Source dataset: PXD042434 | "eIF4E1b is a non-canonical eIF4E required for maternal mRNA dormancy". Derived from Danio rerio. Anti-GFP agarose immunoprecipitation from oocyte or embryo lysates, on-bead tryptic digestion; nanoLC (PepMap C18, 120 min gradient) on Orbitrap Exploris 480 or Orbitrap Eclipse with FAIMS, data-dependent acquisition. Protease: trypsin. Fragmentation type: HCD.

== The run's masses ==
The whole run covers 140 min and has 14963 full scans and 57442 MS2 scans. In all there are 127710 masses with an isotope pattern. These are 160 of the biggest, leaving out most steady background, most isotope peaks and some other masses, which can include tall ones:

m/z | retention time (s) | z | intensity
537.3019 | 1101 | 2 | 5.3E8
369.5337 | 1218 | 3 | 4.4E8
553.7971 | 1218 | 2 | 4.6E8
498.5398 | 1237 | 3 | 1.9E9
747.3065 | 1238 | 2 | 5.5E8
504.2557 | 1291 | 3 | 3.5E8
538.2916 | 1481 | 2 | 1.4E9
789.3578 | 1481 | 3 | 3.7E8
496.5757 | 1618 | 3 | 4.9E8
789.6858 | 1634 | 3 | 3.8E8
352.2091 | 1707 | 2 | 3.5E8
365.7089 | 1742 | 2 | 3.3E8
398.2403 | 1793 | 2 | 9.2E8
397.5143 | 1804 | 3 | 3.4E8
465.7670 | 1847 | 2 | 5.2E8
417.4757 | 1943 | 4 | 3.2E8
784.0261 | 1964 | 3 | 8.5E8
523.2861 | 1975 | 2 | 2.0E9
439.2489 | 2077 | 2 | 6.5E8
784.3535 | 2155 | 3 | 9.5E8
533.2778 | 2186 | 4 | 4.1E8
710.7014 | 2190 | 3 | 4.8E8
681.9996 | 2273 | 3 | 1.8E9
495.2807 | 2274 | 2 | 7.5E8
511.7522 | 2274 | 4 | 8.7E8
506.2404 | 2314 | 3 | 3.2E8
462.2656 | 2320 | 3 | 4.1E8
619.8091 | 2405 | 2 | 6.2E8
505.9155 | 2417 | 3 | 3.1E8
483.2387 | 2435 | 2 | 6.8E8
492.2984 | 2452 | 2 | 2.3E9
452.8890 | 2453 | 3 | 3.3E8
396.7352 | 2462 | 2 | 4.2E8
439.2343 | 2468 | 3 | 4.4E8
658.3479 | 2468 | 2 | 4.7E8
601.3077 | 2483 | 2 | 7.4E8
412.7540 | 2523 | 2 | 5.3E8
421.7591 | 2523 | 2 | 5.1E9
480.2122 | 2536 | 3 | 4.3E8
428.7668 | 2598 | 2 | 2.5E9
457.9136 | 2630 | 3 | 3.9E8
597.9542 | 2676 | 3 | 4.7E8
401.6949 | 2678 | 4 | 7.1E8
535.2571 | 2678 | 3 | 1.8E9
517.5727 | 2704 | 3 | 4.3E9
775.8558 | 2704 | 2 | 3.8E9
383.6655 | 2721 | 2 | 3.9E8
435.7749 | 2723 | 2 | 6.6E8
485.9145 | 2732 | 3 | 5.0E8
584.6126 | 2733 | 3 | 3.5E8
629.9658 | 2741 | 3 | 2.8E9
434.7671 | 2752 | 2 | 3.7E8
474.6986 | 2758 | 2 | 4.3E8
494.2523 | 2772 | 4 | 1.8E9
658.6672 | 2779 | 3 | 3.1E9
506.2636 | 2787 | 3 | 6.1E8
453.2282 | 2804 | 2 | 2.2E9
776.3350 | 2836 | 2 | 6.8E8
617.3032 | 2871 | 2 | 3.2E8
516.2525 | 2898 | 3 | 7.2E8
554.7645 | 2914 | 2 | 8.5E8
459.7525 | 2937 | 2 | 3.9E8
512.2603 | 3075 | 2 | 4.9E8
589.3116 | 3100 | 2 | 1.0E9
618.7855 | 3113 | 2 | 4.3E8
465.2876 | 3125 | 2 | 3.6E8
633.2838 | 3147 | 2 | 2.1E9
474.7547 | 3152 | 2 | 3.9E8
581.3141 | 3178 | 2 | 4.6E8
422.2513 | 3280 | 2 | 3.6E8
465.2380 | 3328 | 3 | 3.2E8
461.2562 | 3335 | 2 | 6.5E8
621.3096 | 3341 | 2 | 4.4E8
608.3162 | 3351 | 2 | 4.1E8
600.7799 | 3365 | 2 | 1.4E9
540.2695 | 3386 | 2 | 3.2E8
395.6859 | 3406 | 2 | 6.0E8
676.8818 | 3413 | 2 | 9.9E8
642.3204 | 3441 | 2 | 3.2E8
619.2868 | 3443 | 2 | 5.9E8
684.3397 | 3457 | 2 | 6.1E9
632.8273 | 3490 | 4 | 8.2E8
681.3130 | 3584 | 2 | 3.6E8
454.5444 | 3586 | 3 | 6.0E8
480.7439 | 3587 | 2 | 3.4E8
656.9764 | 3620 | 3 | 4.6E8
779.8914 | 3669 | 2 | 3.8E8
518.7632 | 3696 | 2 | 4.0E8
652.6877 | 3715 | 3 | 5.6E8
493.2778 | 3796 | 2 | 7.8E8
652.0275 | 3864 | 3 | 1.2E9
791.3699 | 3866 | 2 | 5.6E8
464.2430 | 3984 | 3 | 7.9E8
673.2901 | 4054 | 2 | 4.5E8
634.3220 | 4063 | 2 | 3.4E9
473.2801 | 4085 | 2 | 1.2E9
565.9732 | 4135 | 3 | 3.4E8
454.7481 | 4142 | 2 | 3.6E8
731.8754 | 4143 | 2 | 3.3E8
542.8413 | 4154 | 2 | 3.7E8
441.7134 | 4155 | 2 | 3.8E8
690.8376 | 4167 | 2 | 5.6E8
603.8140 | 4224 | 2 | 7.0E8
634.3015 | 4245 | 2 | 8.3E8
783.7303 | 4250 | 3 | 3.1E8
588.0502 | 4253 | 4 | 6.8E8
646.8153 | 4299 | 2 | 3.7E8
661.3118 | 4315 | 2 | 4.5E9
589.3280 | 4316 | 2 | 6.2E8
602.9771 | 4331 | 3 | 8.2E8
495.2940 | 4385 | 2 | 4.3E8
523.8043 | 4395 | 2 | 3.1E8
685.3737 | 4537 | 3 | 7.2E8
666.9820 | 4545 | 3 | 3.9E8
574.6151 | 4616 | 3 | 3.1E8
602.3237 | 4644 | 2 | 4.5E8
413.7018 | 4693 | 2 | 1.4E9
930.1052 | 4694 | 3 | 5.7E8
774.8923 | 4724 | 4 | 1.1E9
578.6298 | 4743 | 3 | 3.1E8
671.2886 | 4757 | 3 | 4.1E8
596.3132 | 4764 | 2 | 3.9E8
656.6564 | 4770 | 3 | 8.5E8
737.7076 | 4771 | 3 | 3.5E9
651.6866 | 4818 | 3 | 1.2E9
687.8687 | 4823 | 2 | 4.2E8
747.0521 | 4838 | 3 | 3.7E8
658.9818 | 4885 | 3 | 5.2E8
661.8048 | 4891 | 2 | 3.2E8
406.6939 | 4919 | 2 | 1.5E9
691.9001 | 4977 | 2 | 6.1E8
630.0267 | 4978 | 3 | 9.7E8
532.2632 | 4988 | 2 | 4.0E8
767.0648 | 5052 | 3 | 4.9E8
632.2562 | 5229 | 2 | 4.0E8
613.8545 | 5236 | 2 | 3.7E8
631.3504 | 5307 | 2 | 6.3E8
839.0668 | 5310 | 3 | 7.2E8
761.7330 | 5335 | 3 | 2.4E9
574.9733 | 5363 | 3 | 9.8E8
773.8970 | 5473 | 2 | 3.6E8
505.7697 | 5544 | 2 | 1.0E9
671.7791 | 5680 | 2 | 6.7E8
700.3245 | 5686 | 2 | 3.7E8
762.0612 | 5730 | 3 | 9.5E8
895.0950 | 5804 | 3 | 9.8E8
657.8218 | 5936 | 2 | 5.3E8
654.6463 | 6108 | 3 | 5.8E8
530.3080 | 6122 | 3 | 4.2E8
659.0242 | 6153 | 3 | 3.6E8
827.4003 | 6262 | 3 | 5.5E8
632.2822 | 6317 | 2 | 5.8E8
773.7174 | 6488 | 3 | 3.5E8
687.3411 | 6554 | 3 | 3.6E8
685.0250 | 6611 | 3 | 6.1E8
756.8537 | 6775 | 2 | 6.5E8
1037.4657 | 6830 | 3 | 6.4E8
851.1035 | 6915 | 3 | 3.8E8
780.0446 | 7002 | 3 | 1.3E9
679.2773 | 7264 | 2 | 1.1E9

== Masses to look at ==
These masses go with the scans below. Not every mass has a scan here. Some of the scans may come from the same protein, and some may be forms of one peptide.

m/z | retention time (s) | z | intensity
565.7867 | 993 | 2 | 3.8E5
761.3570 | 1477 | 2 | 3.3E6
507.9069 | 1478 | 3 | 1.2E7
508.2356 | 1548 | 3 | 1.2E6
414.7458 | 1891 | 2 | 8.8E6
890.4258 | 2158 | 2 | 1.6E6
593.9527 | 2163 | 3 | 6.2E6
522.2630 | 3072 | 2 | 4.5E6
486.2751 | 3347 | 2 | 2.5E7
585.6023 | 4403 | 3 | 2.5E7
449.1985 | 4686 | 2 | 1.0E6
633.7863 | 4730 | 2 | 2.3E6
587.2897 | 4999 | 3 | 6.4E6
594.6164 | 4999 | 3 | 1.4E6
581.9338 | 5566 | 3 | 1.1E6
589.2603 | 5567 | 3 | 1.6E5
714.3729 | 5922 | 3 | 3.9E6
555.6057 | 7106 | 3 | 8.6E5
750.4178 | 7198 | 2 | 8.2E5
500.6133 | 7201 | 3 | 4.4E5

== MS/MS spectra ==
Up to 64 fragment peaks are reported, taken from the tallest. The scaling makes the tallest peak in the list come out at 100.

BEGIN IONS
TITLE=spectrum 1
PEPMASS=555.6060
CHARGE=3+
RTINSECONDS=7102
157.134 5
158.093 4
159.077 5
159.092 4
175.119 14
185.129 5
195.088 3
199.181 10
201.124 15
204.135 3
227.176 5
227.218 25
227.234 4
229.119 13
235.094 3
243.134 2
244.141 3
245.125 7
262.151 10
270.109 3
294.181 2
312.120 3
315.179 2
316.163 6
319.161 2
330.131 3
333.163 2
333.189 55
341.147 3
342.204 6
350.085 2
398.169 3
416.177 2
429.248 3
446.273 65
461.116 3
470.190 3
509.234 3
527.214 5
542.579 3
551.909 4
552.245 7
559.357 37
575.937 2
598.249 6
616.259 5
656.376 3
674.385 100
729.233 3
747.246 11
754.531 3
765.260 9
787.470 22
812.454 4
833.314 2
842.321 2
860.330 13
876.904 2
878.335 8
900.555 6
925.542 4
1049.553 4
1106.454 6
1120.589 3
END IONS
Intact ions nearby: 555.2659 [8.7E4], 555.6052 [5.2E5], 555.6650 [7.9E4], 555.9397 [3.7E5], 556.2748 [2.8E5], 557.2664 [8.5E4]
Proposed sequence: GAGTEEAC[+45.9877]LIDILASR (0.90)
Annotation: y6 (674.385) | y4 (446.273) | y3 (333.189) | y5 (559.357) | y7 (787.470) | ID-CO internal (201.124) | y1 (175.119) | ID internal (229.119) | b9-H2O (860.330) | b8-H2O (747.246) | y2 (262.151) | LI-CO internal (199.181) | b8 (765.260) | b9 (878.335) | y2-NH3 (245.125) | b11 (1106.454) | y3-NH3 (316.163) | y8 (900.555) | b7-H2O (598.249) | LID internal (342.204) | b7 (616.259) | LI internal (227.176) | b6-H2O (527.214) | LA internal (185.129) | LA-CO internal (157.134) | GT internal (159.077) | a3 (158.093) | y9 (1049.553) | y2-H2O (244.141) | y4-NH3 (429.248) | EEA-H2O internal (312.120) | b5-H2O (398.169) | y10 (1120.589) | EEA internal (330.131) | y6-H2O (656.376) | y3-H2O (315.179) | EAC[+45.9877] internal (350.085) | b5 (416.177)

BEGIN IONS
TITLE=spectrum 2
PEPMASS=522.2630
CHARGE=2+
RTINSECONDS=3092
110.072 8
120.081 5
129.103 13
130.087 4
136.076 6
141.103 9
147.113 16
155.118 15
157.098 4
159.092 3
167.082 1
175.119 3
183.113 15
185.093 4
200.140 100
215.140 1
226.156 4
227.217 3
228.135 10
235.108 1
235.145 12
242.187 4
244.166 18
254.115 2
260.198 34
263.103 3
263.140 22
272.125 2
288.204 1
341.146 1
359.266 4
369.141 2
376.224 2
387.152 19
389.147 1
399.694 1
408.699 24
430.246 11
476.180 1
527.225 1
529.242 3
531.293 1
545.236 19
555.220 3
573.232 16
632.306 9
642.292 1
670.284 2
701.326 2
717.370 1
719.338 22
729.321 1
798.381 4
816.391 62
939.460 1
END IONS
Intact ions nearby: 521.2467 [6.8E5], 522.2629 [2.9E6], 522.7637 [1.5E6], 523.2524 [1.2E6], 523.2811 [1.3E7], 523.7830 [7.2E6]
Proposed sequence: NIPSSDWPK (0.99)
Annotation: a2 (200.140) | y7 (816.391) | y7^2 (408.699) | y6 (719.338) | PSSD internal (387.152) | y2 (244.166) | y1 (147.113) | PSSDW internal (573.232) | y1-H2O (129.103) | y3 (430.246) | b2 (228.135) | y5 (632.306) | y1-NH3 (130.087) | PS-CO internal (157.098) | PS internal (185.093) | y7-H2O (798.381) | y2-H2O (226.156) | immonium W (159.092) | PSSDWP internal (670.284) | y6-H2O (701.326) | PSS internal (272.125) | PSS-H2O internal (254.115) | y7-H2O^2 (399.694) | PS-H2O internal (167.082) | SDW internal (389.147) | SSDW internal (476.180)

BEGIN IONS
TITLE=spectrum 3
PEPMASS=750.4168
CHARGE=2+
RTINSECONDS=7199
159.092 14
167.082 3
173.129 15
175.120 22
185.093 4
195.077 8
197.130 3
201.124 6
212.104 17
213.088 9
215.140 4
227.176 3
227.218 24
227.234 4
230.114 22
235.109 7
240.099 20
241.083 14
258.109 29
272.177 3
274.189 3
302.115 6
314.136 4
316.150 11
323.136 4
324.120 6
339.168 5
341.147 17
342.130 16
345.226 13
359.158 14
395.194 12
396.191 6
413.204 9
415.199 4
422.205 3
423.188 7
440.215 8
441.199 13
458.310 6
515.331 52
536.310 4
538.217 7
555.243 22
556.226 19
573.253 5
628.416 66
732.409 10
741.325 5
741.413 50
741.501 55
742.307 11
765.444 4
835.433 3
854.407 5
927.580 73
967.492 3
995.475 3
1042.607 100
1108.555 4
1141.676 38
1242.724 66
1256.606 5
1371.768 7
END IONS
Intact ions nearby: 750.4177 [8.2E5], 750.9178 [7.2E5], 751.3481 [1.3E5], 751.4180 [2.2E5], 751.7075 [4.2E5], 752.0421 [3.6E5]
Proposed sequence: QETVDWLLGLAVR (0.99)
Annotation: y9 (1042.607) | y8 (927.580) | y6 (628.416) | y11 (1242.724) | y7 (741.501) | y5 (515.331) | precursor-H2O^2 (741.413) | y10 (1141.676) | b2 (258.109) | a2 (230.114) | y1 (175.120) | b5-H2O (555.243) | b2-H2O (240.099) | b5-NH3 (556.226) | b3-H2O (341.147) | b3-NH3 (342.130) | TV-CO internal (173.129) | b2-NH3 (241.083) | immonium W (159.092) | b3 (359.158) | b4-NH3 (441.199) | y3 (345.226) | TVD internal (316.150) | b6-NH3 (742.307) | b4-H2O (440.215) | y12 (1371.768) | DW internal (302.115) | TV internal (201.124) | y4 (458.310) | b7-H2O (854.407) | b5 (573.253) | b6-H2O (741.325) | DWL internal (415.199) | LL internal (227.176) | b8-H2O (967.492) | y2 (274.189)

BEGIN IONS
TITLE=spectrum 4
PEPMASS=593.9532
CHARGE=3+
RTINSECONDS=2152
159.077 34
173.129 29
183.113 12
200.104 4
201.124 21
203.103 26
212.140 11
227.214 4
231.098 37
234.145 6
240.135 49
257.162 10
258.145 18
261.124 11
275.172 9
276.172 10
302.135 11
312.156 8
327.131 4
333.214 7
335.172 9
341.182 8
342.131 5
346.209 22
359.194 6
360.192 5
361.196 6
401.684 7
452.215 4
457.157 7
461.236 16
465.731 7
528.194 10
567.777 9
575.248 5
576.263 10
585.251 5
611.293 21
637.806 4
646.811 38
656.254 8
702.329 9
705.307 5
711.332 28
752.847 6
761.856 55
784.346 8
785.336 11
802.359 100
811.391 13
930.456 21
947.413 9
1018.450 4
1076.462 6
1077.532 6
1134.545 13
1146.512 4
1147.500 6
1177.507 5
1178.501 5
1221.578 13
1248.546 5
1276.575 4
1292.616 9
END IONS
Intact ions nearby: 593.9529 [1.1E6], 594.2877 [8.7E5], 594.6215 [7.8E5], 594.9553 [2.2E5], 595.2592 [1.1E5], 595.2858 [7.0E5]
Proposed sequence: GTVTEASGFKPEDDAQK (0.99)
Annotation: y7 (802.359) | y14^2 (761.856) | b3-H2O (240.135) | y12^2 (646.811) | TE internal (231.098) | b2 (159.077) | TV-CO internal (173.129) | y13^2 (711.332) | TE-CO internal (203.103) | y3 (346.209) | y11^2 (611.293) | y8 (930.456) | TV internal (201.124) | b3 (258.145) | y4 (461.236) | y11 (1221.578) | y15^2 (811.391) | y10 (1134.545) | TV-H2O internal (183.113) | TEA internal (302.135) | y7-NH3 (785.336) | FK internal (276.172) | y5 (576.263) | y2-H2O (257.162) | PEDDA internal (528.194) | y2 (275.172) | y12 (1292.616) | y13-H2O^2 (702.329) | y10^2 (567.777) | b4-H2O (341.182) | PEDDAQ internal (656.254) | y7-H2O (784.346) | PEDD internal (457.157) | y8^2 (465.731) | y7^2 (401.684) | b4 (359.194) | y14-H2O^2 (752.847) | y9 (1077.532) | y6 (705.307) | PED internal (342.131) | AQ internal (200.104) | y12-H2O^2 (637.806)

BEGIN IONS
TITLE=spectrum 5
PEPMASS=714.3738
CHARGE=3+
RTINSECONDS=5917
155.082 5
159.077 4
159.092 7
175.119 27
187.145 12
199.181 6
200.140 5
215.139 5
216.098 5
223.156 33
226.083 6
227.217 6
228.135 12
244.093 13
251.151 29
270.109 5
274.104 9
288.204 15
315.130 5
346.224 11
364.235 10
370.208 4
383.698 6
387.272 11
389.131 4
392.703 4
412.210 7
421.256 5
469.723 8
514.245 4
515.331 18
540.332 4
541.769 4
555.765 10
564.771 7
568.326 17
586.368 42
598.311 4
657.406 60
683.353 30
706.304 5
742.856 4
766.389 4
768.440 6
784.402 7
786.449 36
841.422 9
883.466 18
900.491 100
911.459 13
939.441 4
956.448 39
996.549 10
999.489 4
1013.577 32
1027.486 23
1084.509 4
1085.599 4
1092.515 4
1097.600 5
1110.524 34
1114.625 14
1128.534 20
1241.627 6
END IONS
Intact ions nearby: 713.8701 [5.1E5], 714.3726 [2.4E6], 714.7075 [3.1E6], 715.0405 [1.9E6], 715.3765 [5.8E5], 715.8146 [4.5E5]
Proposed sequence: HILGFDTGDATLNEAAQVLR (0.99)
Annotation: y8 (900.491) | y6 (657.406) | y5 (586.368) | b9 (956.448) | y7 (786.449) | b11-H2O (1110.524) | a2 (223.156) | y9 (1013.577) | b6 (683.353) | b2 (251.151) | y1 (175.119) | b10 (1027.486) | b11 (1128.534) | y4 (515.331) | y8-NH3 (883.466) | b5 (568.326) | y2 (288.204) | y10 (1114.625) | NE internal (244.093) | TL-CO internal (187.145) | LN internal (228.135) | y3 (387.272) | b3-H2O (346.224) | b11-H2O^2 (555.765) | b3 (364.235) | y9-NH3 (996.549) | b8 (841.422) | DTG internal (274.104) | b9-H2O^2 (469.723) | b11^2 (564.771) | b7 (784.402) | b8-H2O^2 (412.210) | NE-H2O internal (226.083) | b12 (1241.627) | y7-H2O (768.440) | b7-H2O^2 (383.698) | b4 (421.256) | LN-CO internal (200.140) | y10-NH3 (1097.600) | NE-CO internal (216.098) | NEA internal (315.130) | TL internal (215.139) | b10^2 (514.245) | b7^2 (392.703) | TG internal (159.077) | DTGD internal (389.131) | a10 (999.489) | AAQV internal (370.208) | b14^2 (742.856) | a5 (540.332) | b7-H2O (766.389)

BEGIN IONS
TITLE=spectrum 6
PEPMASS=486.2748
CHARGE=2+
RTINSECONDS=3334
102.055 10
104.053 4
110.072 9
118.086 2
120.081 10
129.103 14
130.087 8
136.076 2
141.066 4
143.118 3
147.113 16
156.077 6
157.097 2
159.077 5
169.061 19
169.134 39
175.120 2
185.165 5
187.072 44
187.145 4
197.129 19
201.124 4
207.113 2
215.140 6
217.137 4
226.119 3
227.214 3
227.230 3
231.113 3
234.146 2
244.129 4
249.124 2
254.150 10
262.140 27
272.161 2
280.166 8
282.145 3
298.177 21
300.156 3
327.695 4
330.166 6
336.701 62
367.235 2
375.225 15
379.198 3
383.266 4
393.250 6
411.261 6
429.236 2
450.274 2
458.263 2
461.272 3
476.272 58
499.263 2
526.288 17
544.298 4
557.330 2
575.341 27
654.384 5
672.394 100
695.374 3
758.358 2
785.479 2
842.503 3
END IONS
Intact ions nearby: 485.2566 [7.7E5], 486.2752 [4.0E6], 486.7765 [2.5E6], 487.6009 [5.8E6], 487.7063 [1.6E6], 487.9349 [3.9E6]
Proposed sequence: EGLPVTLDK (0.99)
Annotation: y6 (672.394) | y6^2 (336.701) | y4 (476.272) | b2 (187.072) | PV-CO internal (169.134) | y5 (575.341) | y2 (262.140) | PVT internal (298.177) | b2-H2O (169.061) | PV internal (197.129) | PVTLD internal (526.288) | y1 (147.113) | y3 (375.225) | y1-H2O (129.103) | a1 (102.055) | PVT-H2O internal (280.166) | y1-NH3 (130.087) | TLD internal (330.166) | LPVT internal (411.261) | TL internal (215.140) | a2 (159.077) | y6-H2O (654.384) | TL-CO internal (187.145) | y6-H2O^2 (327.695) | VT internal (201.124) | y2-H2O (244.129) | b4-H2O (379.198) | b3 (300.156) | y8 (842.503) | b3-H2O (282.145) | VTLD internal (429.236) | y4-H2O (458.263) | y5-H2O (557.330) | a3 (272.161) | y7 (785.479) | GLPV internal (367.235)

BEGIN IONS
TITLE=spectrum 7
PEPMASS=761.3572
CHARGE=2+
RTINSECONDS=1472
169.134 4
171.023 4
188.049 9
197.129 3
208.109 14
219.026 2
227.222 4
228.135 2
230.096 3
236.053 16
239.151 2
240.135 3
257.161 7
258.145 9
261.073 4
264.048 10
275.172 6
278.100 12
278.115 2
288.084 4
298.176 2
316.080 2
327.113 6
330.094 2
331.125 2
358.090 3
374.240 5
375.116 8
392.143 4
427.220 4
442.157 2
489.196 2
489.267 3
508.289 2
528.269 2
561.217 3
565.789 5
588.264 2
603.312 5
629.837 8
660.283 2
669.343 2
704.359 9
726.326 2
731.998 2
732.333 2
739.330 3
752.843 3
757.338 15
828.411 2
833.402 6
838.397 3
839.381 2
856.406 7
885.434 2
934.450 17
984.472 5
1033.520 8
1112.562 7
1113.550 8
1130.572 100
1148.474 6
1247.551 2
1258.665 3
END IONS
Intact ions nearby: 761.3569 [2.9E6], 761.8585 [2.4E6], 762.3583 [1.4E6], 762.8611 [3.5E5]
Proposed sequence: NC[+45.9877]KPVTETNDVQK (0.90)
Annotation: y10 (1130.572) | y8 (934.450) | a2 (236.053) | C[+45.9877]K internal (278.100) | b2 (264.048) | y6 (704.359) | y2-NH3 (258.145) | b3-NH3 (375.116) | y10-NH3 (1113.550) | y11^2 (629.837) | y9 (1033.520) | y2-H2O (257.161) | y10-H2O (1112.562) | y2 (275.172) | b10 (1148.474) | y7 (833.402) | y3 (374.240) | y5 (603.312) | y10^2 (565.789) | PV-CO internal (169.134) | PVTE internal (427.220) | b3 (392.143) | precursor-NH3^2 (752.843) | y11 (1258.665) | PV internal (197.129) | y4 (489.267) | TND internal (331.125) | b5 (588.264) | PVTET internal (528.269) | b11 (1247.551) | b4 (489.196) | PVT internal (298.176) | VQ internal (228.135)

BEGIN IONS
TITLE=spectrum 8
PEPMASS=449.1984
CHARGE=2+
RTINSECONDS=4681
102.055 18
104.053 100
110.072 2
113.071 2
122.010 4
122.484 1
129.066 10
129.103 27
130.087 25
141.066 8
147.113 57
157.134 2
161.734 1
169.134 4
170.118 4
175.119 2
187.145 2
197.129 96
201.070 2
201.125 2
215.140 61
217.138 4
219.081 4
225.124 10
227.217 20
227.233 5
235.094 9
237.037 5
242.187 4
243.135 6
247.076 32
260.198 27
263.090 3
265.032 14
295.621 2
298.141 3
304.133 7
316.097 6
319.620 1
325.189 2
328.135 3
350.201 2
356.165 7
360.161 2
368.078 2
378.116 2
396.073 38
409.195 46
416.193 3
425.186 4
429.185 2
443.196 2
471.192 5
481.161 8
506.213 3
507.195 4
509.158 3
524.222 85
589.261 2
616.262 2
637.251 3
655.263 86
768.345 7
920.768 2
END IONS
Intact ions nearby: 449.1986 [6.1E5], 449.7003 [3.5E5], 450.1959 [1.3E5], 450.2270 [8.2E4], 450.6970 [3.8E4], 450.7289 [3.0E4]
Proposed sequence: ELMDC[+45.9877]LK (0.90)
Annotation: immonium M (104.053) | y5 (655.263) | y4 (524.222) | a2 (215.140) | y1 (147.113) | y3 (409.195) | MDC[+45.9877] internal (396.073) | MD internal (247.076) | y1-H2O (129.103) | y2 (260.198) | y1-NH3 (130.087) | a1 (102.055) | DC[+45.9877] internal (265.032) | b2-H2O (225.124) | C[+45.9877]L-CO internal (235.094) | y6 (768.345) | b3-H2O (356.165) | b2 (243.135) | b4-H2O (471.192) | DC[+45.9877]-CO internal (237.037) | y2-H2O (242.187) | y4-NH3 (507.195) | MD-CO internal (219.081) | y5^2 (328.135) | y5-H2O (637.251) | LMDC[+45.9877] internal (509.158) | C[+45.9877]L internal (263.090) | y4-H2O (506.213) | DC[+45.9877]L internal (378.116) | LMD internal (360.161) | y5-NH3^2 (319.620)

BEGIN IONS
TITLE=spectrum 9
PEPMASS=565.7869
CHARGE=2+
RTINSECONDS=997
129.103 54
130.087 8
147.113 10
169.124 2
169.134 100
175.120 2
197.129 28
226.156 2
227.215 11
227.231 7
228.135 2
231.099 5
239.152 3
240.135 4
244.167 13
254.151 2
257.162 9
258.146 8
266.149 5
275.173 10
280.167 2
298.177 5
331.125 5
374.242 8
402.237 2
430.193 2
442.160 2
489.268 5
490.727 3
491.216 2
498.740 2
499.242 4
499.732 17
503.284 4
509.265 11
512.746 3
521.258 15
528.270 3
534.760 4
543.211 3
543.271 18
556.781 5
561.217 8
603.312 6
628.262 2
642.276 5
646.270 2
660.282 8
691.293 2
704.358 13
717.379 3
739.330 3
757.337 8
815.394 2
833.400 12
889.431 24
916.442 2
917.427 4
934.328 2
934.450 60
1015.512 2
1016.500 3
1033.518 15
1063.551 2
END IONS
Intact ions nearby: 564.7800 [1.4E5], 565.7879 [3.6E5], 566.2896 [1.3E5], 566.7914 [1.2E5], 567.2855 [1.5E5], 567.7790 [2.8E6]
Against scan 7, this peptide measures about 391.14 Da lighter. The peaks in common include scan 7's y2, y3, y4, y5, y6, y7, y8 and y9. Moved by the same mass: scan 7's b5 to 197.129 (b2 here), b10 to 757.337 (b7 here).
Proposed sequence: PVTETNDVQK (0.99)
Annotation: a2 (169.134) | y8 (934.450) | y1-H2O (129.103) | b2 (197.129) | y9 (1033.518) | y6 (704.358) | y7 (833.400) | y2 (275.173) | y1 (147.113) | y2-H2O (257.162) | y3 (374.242) | b7 (757.337) | y2-NH3 (258.146) | y1-NH3 (130.087) | y5 (603.312) | b3 (298.177) | y4 (489.268) | TND internal (331.125) | precursor-H2O^2 (556.781) | TE internal (231.099) | y8-NH3 (917.427) | y9-NH3 (1016.500) | b7-H2O (739.330) | b5 (528.270) | b3-H2O (280.167) | y7-H2O (815.394) | y9-H2O (1015.512) | VQ internal (228.135) | y8-H2O (916.442) | TNDV internal (430.193)

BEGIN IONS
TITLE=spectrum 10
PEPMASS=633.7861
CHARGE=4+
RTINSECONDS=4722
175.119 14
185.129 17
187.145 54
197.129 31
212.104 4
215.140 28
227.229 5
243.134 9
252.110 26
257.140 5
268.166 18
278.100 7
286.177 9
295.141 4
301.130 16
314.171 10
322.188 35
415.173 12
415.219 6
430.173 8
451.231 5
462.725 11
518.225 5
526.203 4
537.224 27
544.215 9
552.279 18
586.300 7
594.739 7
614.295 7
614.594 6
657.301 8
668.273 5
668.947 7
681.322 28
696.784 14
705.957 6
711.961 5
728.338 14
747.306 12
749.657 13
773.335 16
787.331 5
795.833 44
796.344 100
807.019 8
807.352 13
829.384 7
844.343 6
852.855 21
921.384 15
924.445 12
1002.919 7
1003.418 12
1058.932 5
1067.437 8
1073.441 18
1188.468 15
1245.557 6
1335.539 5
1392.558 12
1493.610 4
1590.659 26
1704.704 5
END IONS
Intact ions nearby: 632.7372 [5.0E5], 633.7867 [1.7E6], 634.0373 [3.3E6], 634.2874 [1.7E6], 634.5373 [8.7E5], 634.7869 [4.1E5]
Proposed sequence: LTALEYHNPTGFDC[+45.9877]KDETEFR (0.90)
Annotation: y6 (796.344) | a2 (187.145) | y13^2 (795.833) | y2 (322.188) | b2-H2O (197.129) | y5 (681.322) | b2 (215.140) | y8^2 (537.224) | y13 (1590.659) | HN internal (252.110) | y14^2 (852.855) | y4 (552.279) | y8 (1073.441) | b3-H2O (268.166) | AL internal (185.129) | y19^3 (773.335) | YH internal (301.130) | y15^2 (921.384) | y9 (1188.468) | y1 (175.119) | y11^2 (696.784) | y20^3 isotope (807.352) | y18^3 (749.657) | y12^2 (747.306) | y7 (924.445) | y16^2 isotope (1003.418) | y11 (1392.558) | YHN internal (415.173) | y7^2 (462.725) | ALE internal (314.171) | LE internal (243.134) | EYHN internal (544.215) | b3 (286.177) | EYH internal (430.173) | y20^3 (807.019) | y17^2 (1067.437) | y16^2 (1002.919) | C[+45.9877]K internal (278.100) | y16^3 (668.947) | y9^2 (594.739) | y14-NH3^2 (844.343) | y15^3 (614.594) | TALE internal (415.219) | y10^2 (668.273) | y14 (1704.704) | PTGFD internal (518.225) | y17^3 (711.961) | y17-NH3^2 (1058.932) | y3 (451.231) | y10 (1335.539) | NP internal (212.104) | y12 (1493.610)

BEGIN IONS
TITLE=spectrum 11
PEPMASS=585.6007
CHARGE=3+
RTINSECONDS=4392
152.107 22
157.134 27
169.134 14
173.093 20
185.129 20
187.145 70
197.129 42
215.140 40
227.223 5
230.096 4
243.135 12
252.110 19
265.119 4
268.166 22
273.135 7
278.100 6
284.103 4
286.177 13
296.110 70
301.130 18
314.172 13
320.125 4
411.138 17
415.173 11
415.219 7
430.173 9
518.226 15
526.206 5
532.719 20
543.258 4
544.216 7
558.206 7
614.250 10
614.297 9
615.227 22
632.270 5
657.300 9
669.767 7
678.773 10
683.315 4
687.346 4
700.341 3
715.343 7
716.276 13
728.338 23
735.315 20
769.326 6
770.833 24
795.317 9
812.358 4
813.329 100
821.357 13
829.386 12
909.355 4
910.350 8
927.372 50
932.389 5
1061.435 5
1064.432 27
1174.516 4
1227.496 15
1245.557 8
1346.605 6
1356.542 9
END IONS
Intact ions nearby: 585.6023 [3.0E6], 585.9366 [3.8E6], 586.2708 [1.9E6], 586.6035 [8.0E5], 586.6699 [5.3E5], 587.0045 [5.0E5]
Relative to scan 10, the neutral mass is about 777.34 Da lighter. Recurring here: that scan's b2 and b3. Moved by the same mass: that scan's y8 to 296.110 (y2 here), y9 to 411.138 (y3 here), y10 to 558.206 (y4 here), y11 to 615.227 (y5 here), y12 to 716.276 (y6 here).
Proposed sequence: LTALEYHNPTGFDC[+45.9877]K (0.90)
Annotation: y7 (813.329) | a2 (187.145) | y2 (296.110) | y8 (927.372) | b2-H2O (197.129) | b2 (215.140) | y9 (1064.432) | AL-CO internal (157.134) | y13^2 (770.833) | b3-H2O (268.166) | y5 (615.227) | AL internal (185.129) | y9^2 (532.719) | TA internal (173.093) | y12^2 (735.315) | HN internal (252.110) | YH internal (301.130) | y3 (411.138) | PTGFD internal (518.226) | y10 (1227.496) | y14^2 (821.357) | y6 (716.276) | ALE internal (314.172) | b3 (286.177) | LE internal (243.135) | YHN internal (415.173) | y11^2 (678.773) | y10^2 (614.250) | y11 (1356.542) | y7-H2O (795.317) | EYH internal (430.173) | y8-NH3 (910.350) | EYHN internal (544.216) | y4 (558.206) | TALE internal (415.219) | y11-H2O^2 (669.767) | YH-CO internal (273.135) | y2-H2O (278.100) | LEYH internal (543.258) | y8-H2O (909.355) | y14-H2O^2 (812.358) | GFD internal (320.125)

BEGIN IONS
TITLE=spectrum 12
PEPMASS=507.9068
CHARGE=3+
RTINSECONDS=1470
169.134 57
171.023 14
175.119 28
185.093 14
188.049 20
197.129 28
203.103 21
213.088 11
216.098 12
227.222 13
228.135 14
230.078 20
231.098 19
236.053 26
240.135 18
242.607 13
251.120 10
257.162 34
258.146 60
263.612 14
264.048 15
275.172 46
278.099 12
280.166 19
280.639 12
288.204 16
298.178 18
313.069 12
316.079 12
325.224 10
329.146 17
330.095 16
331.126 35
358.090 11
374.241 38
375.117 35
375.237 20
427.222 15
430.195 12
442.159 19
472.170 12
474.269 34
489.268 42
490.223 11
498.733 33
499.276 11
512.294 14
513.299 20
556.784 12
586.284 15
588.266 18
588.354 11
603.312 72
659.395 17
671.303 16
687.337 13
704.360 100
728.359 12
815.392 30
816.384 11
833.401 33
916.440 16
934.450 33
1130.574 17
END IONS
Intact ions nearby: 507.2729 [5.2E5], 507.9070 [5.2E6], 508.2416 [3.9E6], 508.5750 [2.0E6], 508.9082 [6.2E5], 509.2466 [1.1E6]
Same neutral mass as scan 7, at another charge and at about the same time. The peaks in common include that scan's y2, y3, y4, y5, y6, y7, y8 and y10.
Proposed sequence: NC[+45.9877]KPVTETNDVQK (0.90)
Annotation: y6 (704.360) | y5 (603.312) | y2-NH3 (258.146) | PV-CO internal (169.134) | y2 (275.172) | y4 (489.268) | y3 (374.241) | TND internal (331.126) | b3-NH3 (375.117) | y2-H2O (257.162) | y7 (833.401) | y8 (934.450) | y7-H2O (815.392) | PV internal (197.129) | a2 (236.053) | TE-CO internal (203.103) | ND internal (230.078) | TE internal (231.098) | PVT-H2O internal (280.166) | b5 (588.266) | PVT internal (298.178) | NDV internal (329.146) | y10 (1130.574) | b6-H2O (671.303) | y8-H2O (916.440) | b2 (264.048) | PVTE internal (427.222) | y5-NH3 (586.284) | VQ internal (228.135) | y6-NH3 (687.337) | TN internal (216.098) | b4-NH3 (472.170) | y10-H2O^2 (556.784) | C[+45.9877]K internal (278.099) | TNDV internal (430.195) | TE-H2O internal (213.088) | y7-NH3 (816.384) | KPV internal (325.224)

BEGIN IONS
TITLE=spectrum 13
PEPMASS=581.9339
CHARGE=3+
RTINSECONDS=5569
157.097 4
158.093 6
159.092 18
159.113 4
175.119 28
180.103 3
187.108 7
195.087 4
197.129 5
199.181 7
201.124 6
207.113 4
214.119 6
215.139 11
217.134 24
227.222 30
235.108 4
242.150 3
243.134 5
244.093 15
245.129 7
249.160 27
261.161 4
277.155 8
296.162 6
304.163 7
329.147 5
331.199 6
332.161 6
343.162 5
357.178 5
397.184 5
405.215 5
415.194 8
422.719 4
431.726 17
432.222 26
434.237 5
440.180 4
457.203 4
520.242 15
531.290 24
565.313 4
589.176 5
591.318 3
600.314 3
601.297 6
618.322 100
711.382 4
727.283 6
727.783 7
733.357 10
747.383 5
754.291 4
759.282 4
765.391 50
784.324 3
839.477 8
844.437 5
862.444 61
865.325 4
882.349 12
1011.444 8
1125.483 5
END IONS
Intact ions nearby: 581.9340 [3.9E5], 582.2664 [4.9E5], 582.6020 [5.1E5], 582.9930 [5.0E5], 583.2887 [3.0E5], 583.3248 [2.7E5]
Proposed sequence: YLQDVNC[+45.9877]PFSVQER (0.90)
Annotation: y5 (618.322) | y7 (862.444) | y6 (765.391) | y1 (175.119) | a2 (249.160) | y3 (432.222) | PF-CO internal (217.134) | y4 (531.290) | y7^2 (431.726) | QD internal (244.093) | b4 (520.242) | b7 (882.349) | b6 (733.357) | y3-NH3 (415.194) | y8 (1011.444) | b2 (277.155) | SV internal (187.108) | PF internal (245.129) | y2 (304.163) | VN internal (214.119) | b5-H2O (601.297) | y1-NH3 (158.093) | PFS internal (332.161) | b3 (405.215) | DVN internal (329.147) | QDV internal (343.162) | y6-H2O (747.383) | LQD internal (357.178) | y7-H2O (844.437) | y9 (1125.483) | SV-CO internal (159.113) | y7-H2O^2 (422.719) | b7-NH3 (865.325) | QDVN internal (457.203) | FS-CO internal (207.113) | FS internal (235.108) | LQ internal (242.150) | y5-H2O (600.314)

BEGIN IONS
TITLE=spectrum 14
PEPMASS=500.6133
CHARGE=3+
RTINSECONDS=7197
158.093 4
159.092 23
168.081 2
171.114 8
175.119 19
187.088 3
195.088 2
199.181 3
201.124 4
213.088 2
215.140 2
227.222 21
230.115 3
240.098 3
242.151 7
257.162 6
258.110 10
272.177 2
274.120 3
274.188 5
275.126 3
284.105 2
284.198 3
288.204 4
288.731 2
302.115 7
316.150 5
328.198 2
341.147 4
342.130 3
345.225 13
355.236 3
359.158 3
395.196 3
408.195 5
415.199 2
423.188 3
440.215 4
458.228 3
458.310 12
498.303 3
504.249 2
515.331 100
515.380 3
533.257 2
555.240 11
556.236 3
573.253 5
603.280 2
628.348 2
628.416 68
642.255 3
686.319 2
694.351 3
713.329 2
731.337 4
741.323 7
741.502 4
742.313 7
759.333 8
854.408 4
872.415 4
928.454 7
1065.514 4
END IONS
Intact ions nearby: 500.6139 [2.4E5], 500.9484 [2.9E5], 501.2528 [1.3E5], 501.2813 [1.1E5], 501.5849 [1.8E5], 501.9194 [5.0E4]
Same neutral mass as scan 3, in a different charge state and at about the same time. Shared peaks include that scan's b5, y1, y2, y3, y4, y5, y6 and y7.
Proposed sequence: QETVDWLLGLAVR (0.99)
Annotation: y5 (515.331) | y6 (628.416) | immonium W (159.092) | y1 (175.119) | y3 (345.225) | y4 (458.310) | b5-H2O (555.240) | b2 (258.110) | LG internal (171.114) | b6 (759.333) | b6-H2O (741.323) | GLA internal (242.151) | DW internal (302.115) | b6-NH3 (742.313) | y2-NH3 (257.162) | b5 (573.253) | y2 (274.188) | TVD internal (316.150) | y1-NH3 (158.093) | b4-H2O (440.215) | b7-H2O (854.408) | a6 (731.337) | b3-H2O (341.147) | y7 (741.502) | TV internal (201.124) | b7 (872.415) | b3-NH3 (342.130) | y5-NH3 (498.303) | LLG internal (284.198) | b2-H2O (240.098) | b4 (458.228) | LGLA internal (355.236) | b3 (359.158) | a2 (230.115) | DW-CO internal (274.120) | y3-NH3 (328.198) | DWL internal (415.199)

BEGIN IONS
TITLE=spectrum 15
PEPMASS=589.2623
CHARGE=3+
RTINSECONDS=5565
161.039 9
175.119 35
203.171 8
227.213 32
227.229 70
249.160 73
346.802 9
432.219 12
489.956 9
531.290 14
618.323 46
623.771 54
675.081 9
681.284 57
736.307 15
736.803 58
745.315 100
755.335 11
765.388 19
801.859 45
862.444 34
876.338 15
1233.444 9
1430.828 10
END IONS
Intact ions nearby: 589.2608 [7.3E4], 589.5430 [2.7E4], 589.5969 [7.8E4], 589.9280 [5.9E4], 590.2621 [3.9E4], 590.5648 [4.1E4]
Proposed sequence: YLQDVNC[Methylthio]PFSVQER plus a sodium ion in place of a proton (+21.982 Da), site not determined (0.40); or none of these (0.60)
Annotation: y12^2 (745.315) | a2 (249.160) | y12-NH3^2 (736.803) | y11^2 (681.284) | y5 (618.323) | y13^2 (801.859) | y1 (175.119) | y7 (862.444) | y6 (765.388) | y12-H2O^2 (736.307) | y4 (531.290) | y3 (432.219) | b6 (755.335)

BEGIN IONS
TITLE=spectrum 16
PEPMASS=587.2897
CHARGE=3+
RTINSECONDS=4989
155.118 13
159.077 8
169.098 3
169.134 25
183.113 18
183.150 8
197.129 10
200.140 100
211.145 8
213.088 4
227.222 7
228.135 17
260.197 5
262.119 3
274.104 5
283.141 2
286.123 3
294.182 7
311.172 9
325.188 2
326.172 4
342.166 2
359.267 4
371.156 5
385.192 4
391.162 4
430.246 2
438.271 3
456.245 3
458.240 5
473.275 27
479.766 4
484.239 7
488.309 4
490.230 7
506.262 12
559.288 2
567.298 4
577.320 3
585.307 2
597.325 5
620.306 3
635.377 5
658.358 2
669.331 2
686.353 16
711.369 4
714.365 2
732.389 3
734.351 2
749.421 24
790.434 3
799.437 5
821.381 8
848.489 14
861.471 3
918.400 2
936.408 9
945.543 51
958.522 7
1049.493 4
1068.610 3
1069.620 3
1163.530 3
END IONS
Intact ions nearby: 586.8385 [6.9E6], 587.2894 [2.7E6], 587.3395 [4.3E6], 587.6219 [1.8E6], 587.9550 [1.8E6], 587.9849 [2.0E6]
Proposed sequence: SADPLINLDSNNPDFK (0.99)
Annotation: y12-H2O^2 (686.353) | y4 (506.262) | y8 (936.408) | y7 (821.381) | b2 (159.077) | b5 (484.239) | y2 (294.182) | b4 (371.156) | b6 (597.325) | b3 (274.104) | b7 (711.369) | y9 (1049.493) | y10 (1163.530) | y5 (620.306) | a5 (456.245) | y6 (734.351) | y8-H2O (918.400)
Further peaks fit a co-eluting peptide: NLPVNFEVLK (2+), giving b2 (228.135) | y2 (260.197) | b3 (325.188) | y3 (359.267) | y4 (488.309) | y5 (635.377) | y6 (749.421) | y7 (848.489) | y8 (945.543)

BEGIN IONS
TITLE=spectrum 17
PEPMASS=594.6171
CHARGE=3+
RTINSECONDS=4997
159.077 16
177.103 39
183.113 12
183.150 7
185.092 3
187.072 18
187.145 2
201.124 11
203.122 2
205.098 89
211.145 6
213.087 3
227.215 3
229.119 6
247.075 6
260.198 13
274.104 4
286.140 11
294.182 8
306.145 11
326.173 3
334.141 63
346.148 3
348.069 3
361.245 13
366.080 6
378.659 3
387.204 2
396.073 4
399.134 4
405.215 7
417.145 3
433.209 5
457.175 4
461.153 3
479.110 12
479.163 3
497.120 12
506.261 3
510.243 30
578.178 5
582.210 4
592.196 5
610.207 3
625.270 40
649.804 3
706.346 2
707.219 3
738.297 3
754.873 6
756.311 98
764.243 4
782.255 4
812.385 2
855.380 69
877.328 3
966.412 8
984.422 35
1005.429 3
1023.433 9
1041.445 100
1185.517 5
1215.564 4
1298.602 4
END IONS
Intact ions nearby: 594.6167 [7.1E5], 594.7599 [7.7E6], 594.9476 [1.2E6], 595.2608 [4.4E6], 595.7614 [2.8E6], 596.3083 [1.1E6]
Proposed sequence: SADPLINLDSNNPDFK with a sodium ion in place of a proton (+21.982 Da); the site is not settled (0.40); or none of these (0.60)
Annotation: b2 (159.077) | y2 (294.182) | y13^2 (754.873) | y10 (1185.517) | b3 (274.104) | y11 (1298.602) | y4 (506.261) | y11^2 (649.804) | y14^2 (812.385) | y12^2 (706.346)

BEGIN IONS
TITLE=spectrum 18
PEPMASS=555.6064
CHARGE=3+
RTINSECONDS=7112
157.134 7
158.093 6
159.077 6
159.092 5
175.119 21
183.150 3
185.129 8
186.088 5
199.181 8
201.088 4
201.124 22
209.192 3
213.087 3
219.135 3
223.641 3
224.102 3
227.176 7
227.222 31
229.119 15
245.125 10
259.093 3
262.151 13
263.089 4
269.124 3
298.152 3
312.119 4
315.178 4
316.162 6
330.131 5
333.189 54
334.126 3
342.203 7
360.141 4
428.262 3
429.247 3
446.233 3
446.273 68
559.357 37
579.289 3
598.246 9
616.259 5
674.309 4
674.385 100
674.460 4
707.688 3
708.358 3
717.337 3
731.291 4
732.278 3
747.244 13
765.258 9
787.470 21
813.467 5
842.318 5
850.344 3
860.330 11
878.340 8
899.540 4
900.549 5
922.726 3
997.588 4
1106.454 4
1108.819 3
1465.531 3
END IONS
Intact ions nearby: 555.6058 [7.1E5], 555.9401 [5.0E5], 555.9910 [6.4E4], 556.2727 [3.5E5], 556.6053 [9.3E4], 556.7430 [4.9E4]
The same precursor as scan 1 and at about the same time. Recurring here: scan 1's y1, y2, y3, y4, y5, y6, y7 and y8.
Proposed sequence: GAGTEEAC[+45.9877]LIDILASR (0.90)
Annotation: y6 (674.385) | y4 (446.273) | y3 (333.189) | y5 (559.357) | ID-CO internal (201.124) | y7 (787.470) | y1 (175.119) | ID internal (229.119) | b8-H2O (747.244) | y2 (262.151) | b9-H2O (860.330) | y2-NH3 (245.125) | b8 (765.258) | b7-H2O (598.246) | LI-CO internal (199.181) | b9 (878.340) | LA internal (185.129) | LA-CO internal (157.134) | LI internal (227.176) | LID internal (342.203) | a3 (158.093) | y3-NH3 (316.162) | GT internal (159.077) | b7 (616.259) | b3 (186.088) | EEA internal (330.131) | y8 (900.549) | C[+45.9877]L internal (263.089) | y3-H2O (315.178) | EA internal (201.088) | b11 (1106.454) | EEA-H2O internal (312.119) | TEE internal (360.141) | b4-H2O (269.124) | y4-H2O (428.262) | y4-NH3 (429.247) | EE internal (259.093) | AC[+45.9877]L internal (334.126) | y4^2 (223.641) | a9 (850.344)

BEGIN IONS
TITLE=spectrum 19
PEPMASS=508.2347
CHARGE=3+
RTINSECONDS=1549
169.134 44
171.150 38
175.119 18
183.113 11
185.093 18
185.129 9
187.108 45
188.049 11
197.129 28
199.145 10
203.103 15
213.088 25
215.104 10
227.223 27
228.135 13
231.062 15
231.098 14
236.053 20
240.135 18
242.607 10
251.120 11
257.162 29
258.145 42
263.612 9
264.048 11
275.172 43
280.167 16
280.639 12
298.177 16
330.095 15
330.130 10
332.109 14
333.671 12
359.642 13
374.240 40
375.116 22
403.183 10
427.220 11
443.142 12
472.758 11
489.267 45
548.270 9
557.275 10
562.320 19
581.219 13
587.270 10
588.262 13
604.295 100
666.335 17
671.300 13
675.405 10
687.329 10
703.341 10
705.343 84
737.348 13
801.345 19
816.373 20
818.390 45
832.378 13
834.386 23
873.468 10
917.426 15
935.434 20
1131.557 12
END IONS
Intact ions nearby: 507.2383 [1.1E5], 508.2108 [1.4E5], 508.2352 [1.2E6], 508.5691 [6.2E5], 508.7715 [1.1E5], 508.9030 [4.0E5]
Compared with scan 7, this peptide measures about 0.98 Da heavier. The peaks in common include scan 7's b2, b5, y2, y3 and y4. Moved by the same mass: scan 7's y5 to 604.295, y6 to 705.343, y7 to 834.386, y8 to 935.434, y10 to 1131.557.
Proposed sequence: NC[+45.9877]KPVTETN[+0.9840]DVQK (0.90)
Annotation: y5 (604.295) | y6 (705.343) | DV-CO internal (187.108) | y4 (489.267) | PV-CO internal (169.134) | y2 (275.172) | y2-NH3 (258.145) | y3 (374.240) | y2-H2O (257.162) | PV internal (197.129) | TE-H2O internal (213.088) | y7 (834.386) | b3-NH3 (375.116) | y7-H2O (816.373) | y8 (935.434) | a2 (236.053) | PVT-H2O internal (280.167) | PVT internal (298.177) | TE-CO internal (203.103) | N[+0.9840]D internal (231.062) | y8-H2O (917.426) | TN[+0.9840]D internal (332.109) | TE internal (231.098) | b5 (588.262) | b6-H2O (671.300) | VQ internal (228.135) | y10 (1131.557) | b2 (264.048) | PVTE internal (427.220) | y10-H2O^2 (557.275) | y5-NH3 (587.270) | y6-H2O (687.329) | DV internal (215.104) | N[+0.9840]DV internal (330.130)

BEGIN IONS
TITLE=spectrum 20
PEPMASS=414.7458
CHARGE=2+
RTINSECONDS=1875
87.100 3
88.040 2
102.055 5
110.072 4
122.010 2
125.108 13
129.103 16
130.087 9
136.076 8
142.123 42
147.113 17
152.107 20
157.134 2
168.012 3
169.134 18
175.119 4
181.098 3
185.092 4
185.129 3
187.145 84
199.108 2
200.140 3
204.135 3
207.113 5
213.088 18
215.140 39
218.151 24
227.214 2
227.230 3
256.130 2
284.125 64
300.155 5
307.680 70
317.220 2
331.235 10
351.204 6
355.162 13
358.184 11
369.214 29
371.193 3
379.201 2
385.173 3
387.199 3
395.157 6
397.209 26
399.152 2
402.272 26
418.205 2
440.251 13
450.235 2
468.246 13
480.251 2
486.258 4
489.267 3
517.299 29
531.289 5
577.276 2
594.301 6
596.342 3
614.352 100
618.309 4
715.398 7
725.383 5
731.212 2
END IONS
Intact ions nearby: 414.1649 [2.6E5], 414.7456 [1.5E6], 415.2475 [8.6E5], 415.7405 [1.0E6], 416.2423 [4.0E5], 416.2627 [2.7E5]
Proposed sequence: LTPDAIAK (0.99)
Annotation: y6 (614.352) | a2 (187.145) | y6^2 (307.680) | PDA internal (284.125) | b2 (215.140) | y5 (517.299) | y4 (402.272) | PDAI internal (397.209) | y2 (218.151) | PD internal (213.088) | y1 (147.113) | y1-H2O (129.103) | PDAIA internal (468.246) | y3 (331.235) | y1-NH3 (130.087) | y7 (715.398) | DAI internal (300.155) | PD-CO internal (185.092) | y2-H2O (200.140) | DAIA internal (371.193) | AI internal (185.129) | TPDA internal (385.173) | TP-H2O internal (181.098) | y6-H2O (596.342) | AI-CO internal (157.134) | TP internal (199.108) | b5-H2O (480.251) | immonium D (88.040)

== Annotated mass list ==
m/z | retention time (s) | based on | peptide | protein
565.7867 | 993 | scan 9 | PVTETNDVQK | rtraf
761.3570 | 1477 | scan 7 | NC[+45.9877]KPVTETNDVQK | rtraf
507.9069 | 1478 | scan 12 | NC[+45.9877]KPVTETNDVQK | rtraf
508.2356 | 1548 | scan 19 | NC[+45.9877]KPVTETN[+0.9840]DVQK | rtraf
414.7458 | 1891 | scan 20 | LTPDAIAK | rtraf
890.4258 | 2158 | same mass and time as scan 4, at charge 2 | GTVTEASGFKPEDDAQK | anxa4
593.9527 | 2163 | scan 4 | GTVTEASGFKPEDDAQK | anxa4
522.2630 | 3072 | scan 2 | NIPSSDWPK | rtraf
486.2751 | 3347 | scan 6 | EGLPVTLDK | rtraf
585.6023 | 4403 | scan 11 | LTALEYHNPTGFDC[+45.9877]K | rtraf
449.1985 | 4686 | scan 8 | ELMDC[+45.9877]LK | anxa4
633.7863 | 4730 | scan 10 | LTALEYHNPTGFDC[+45.9877]KDETEFR | rtraf
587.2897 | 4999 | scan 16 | SADPLINLDSNNPDFK | rtraf
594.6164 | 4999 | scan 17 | SADPLINLDSNNPDFK, carrying a sodium ion in place of a proton (+21.982 Da) at an undetermined site (only a guess) | rtraf, if the peptide is right
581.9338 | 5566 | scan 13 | YLQDVNC[+45.9877]PFSVQER | rtraf
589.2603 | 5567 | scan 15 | YLQDVNC[Methylthio]PFSVQER + a sodium ion in place of a proton (+21.982 Da) (site open) (only a guess) | rtraf, if the peptide is right
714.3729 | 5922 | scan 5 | HILGFDTGDATLNEAAQVLR | rtraf
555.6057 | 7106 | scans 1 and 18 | GAGTEEAC[+45.9877]LIDILASR | anxa4
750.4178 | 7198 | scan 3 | QETVDWLLGLAVR | rtraf
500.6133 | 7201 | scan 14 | QETVDWLLGLAVR | rtraf

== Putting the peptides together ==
- Scans 1, 4, 8 and 18: 3 peptides of Annexin A4 isoform X1 (anxa4, A0AC58GJ28). These scans cover residues 8-24, 65-71 and 103-118 of its 321 residues.
- Scans 2, 3, 5, 6, 7, 9, 10, 11, 12, 13, 14, 16, 19 and 20: 11 peptides of RNA transcription, translation and transport factor protein (rtraf, Q7ZUH1). These scans cover residues 6-26, 50-58, 63-89, 101-129, 162-169 and 175-203 of its 242 residues. Scans 15 and 17 may belong here too.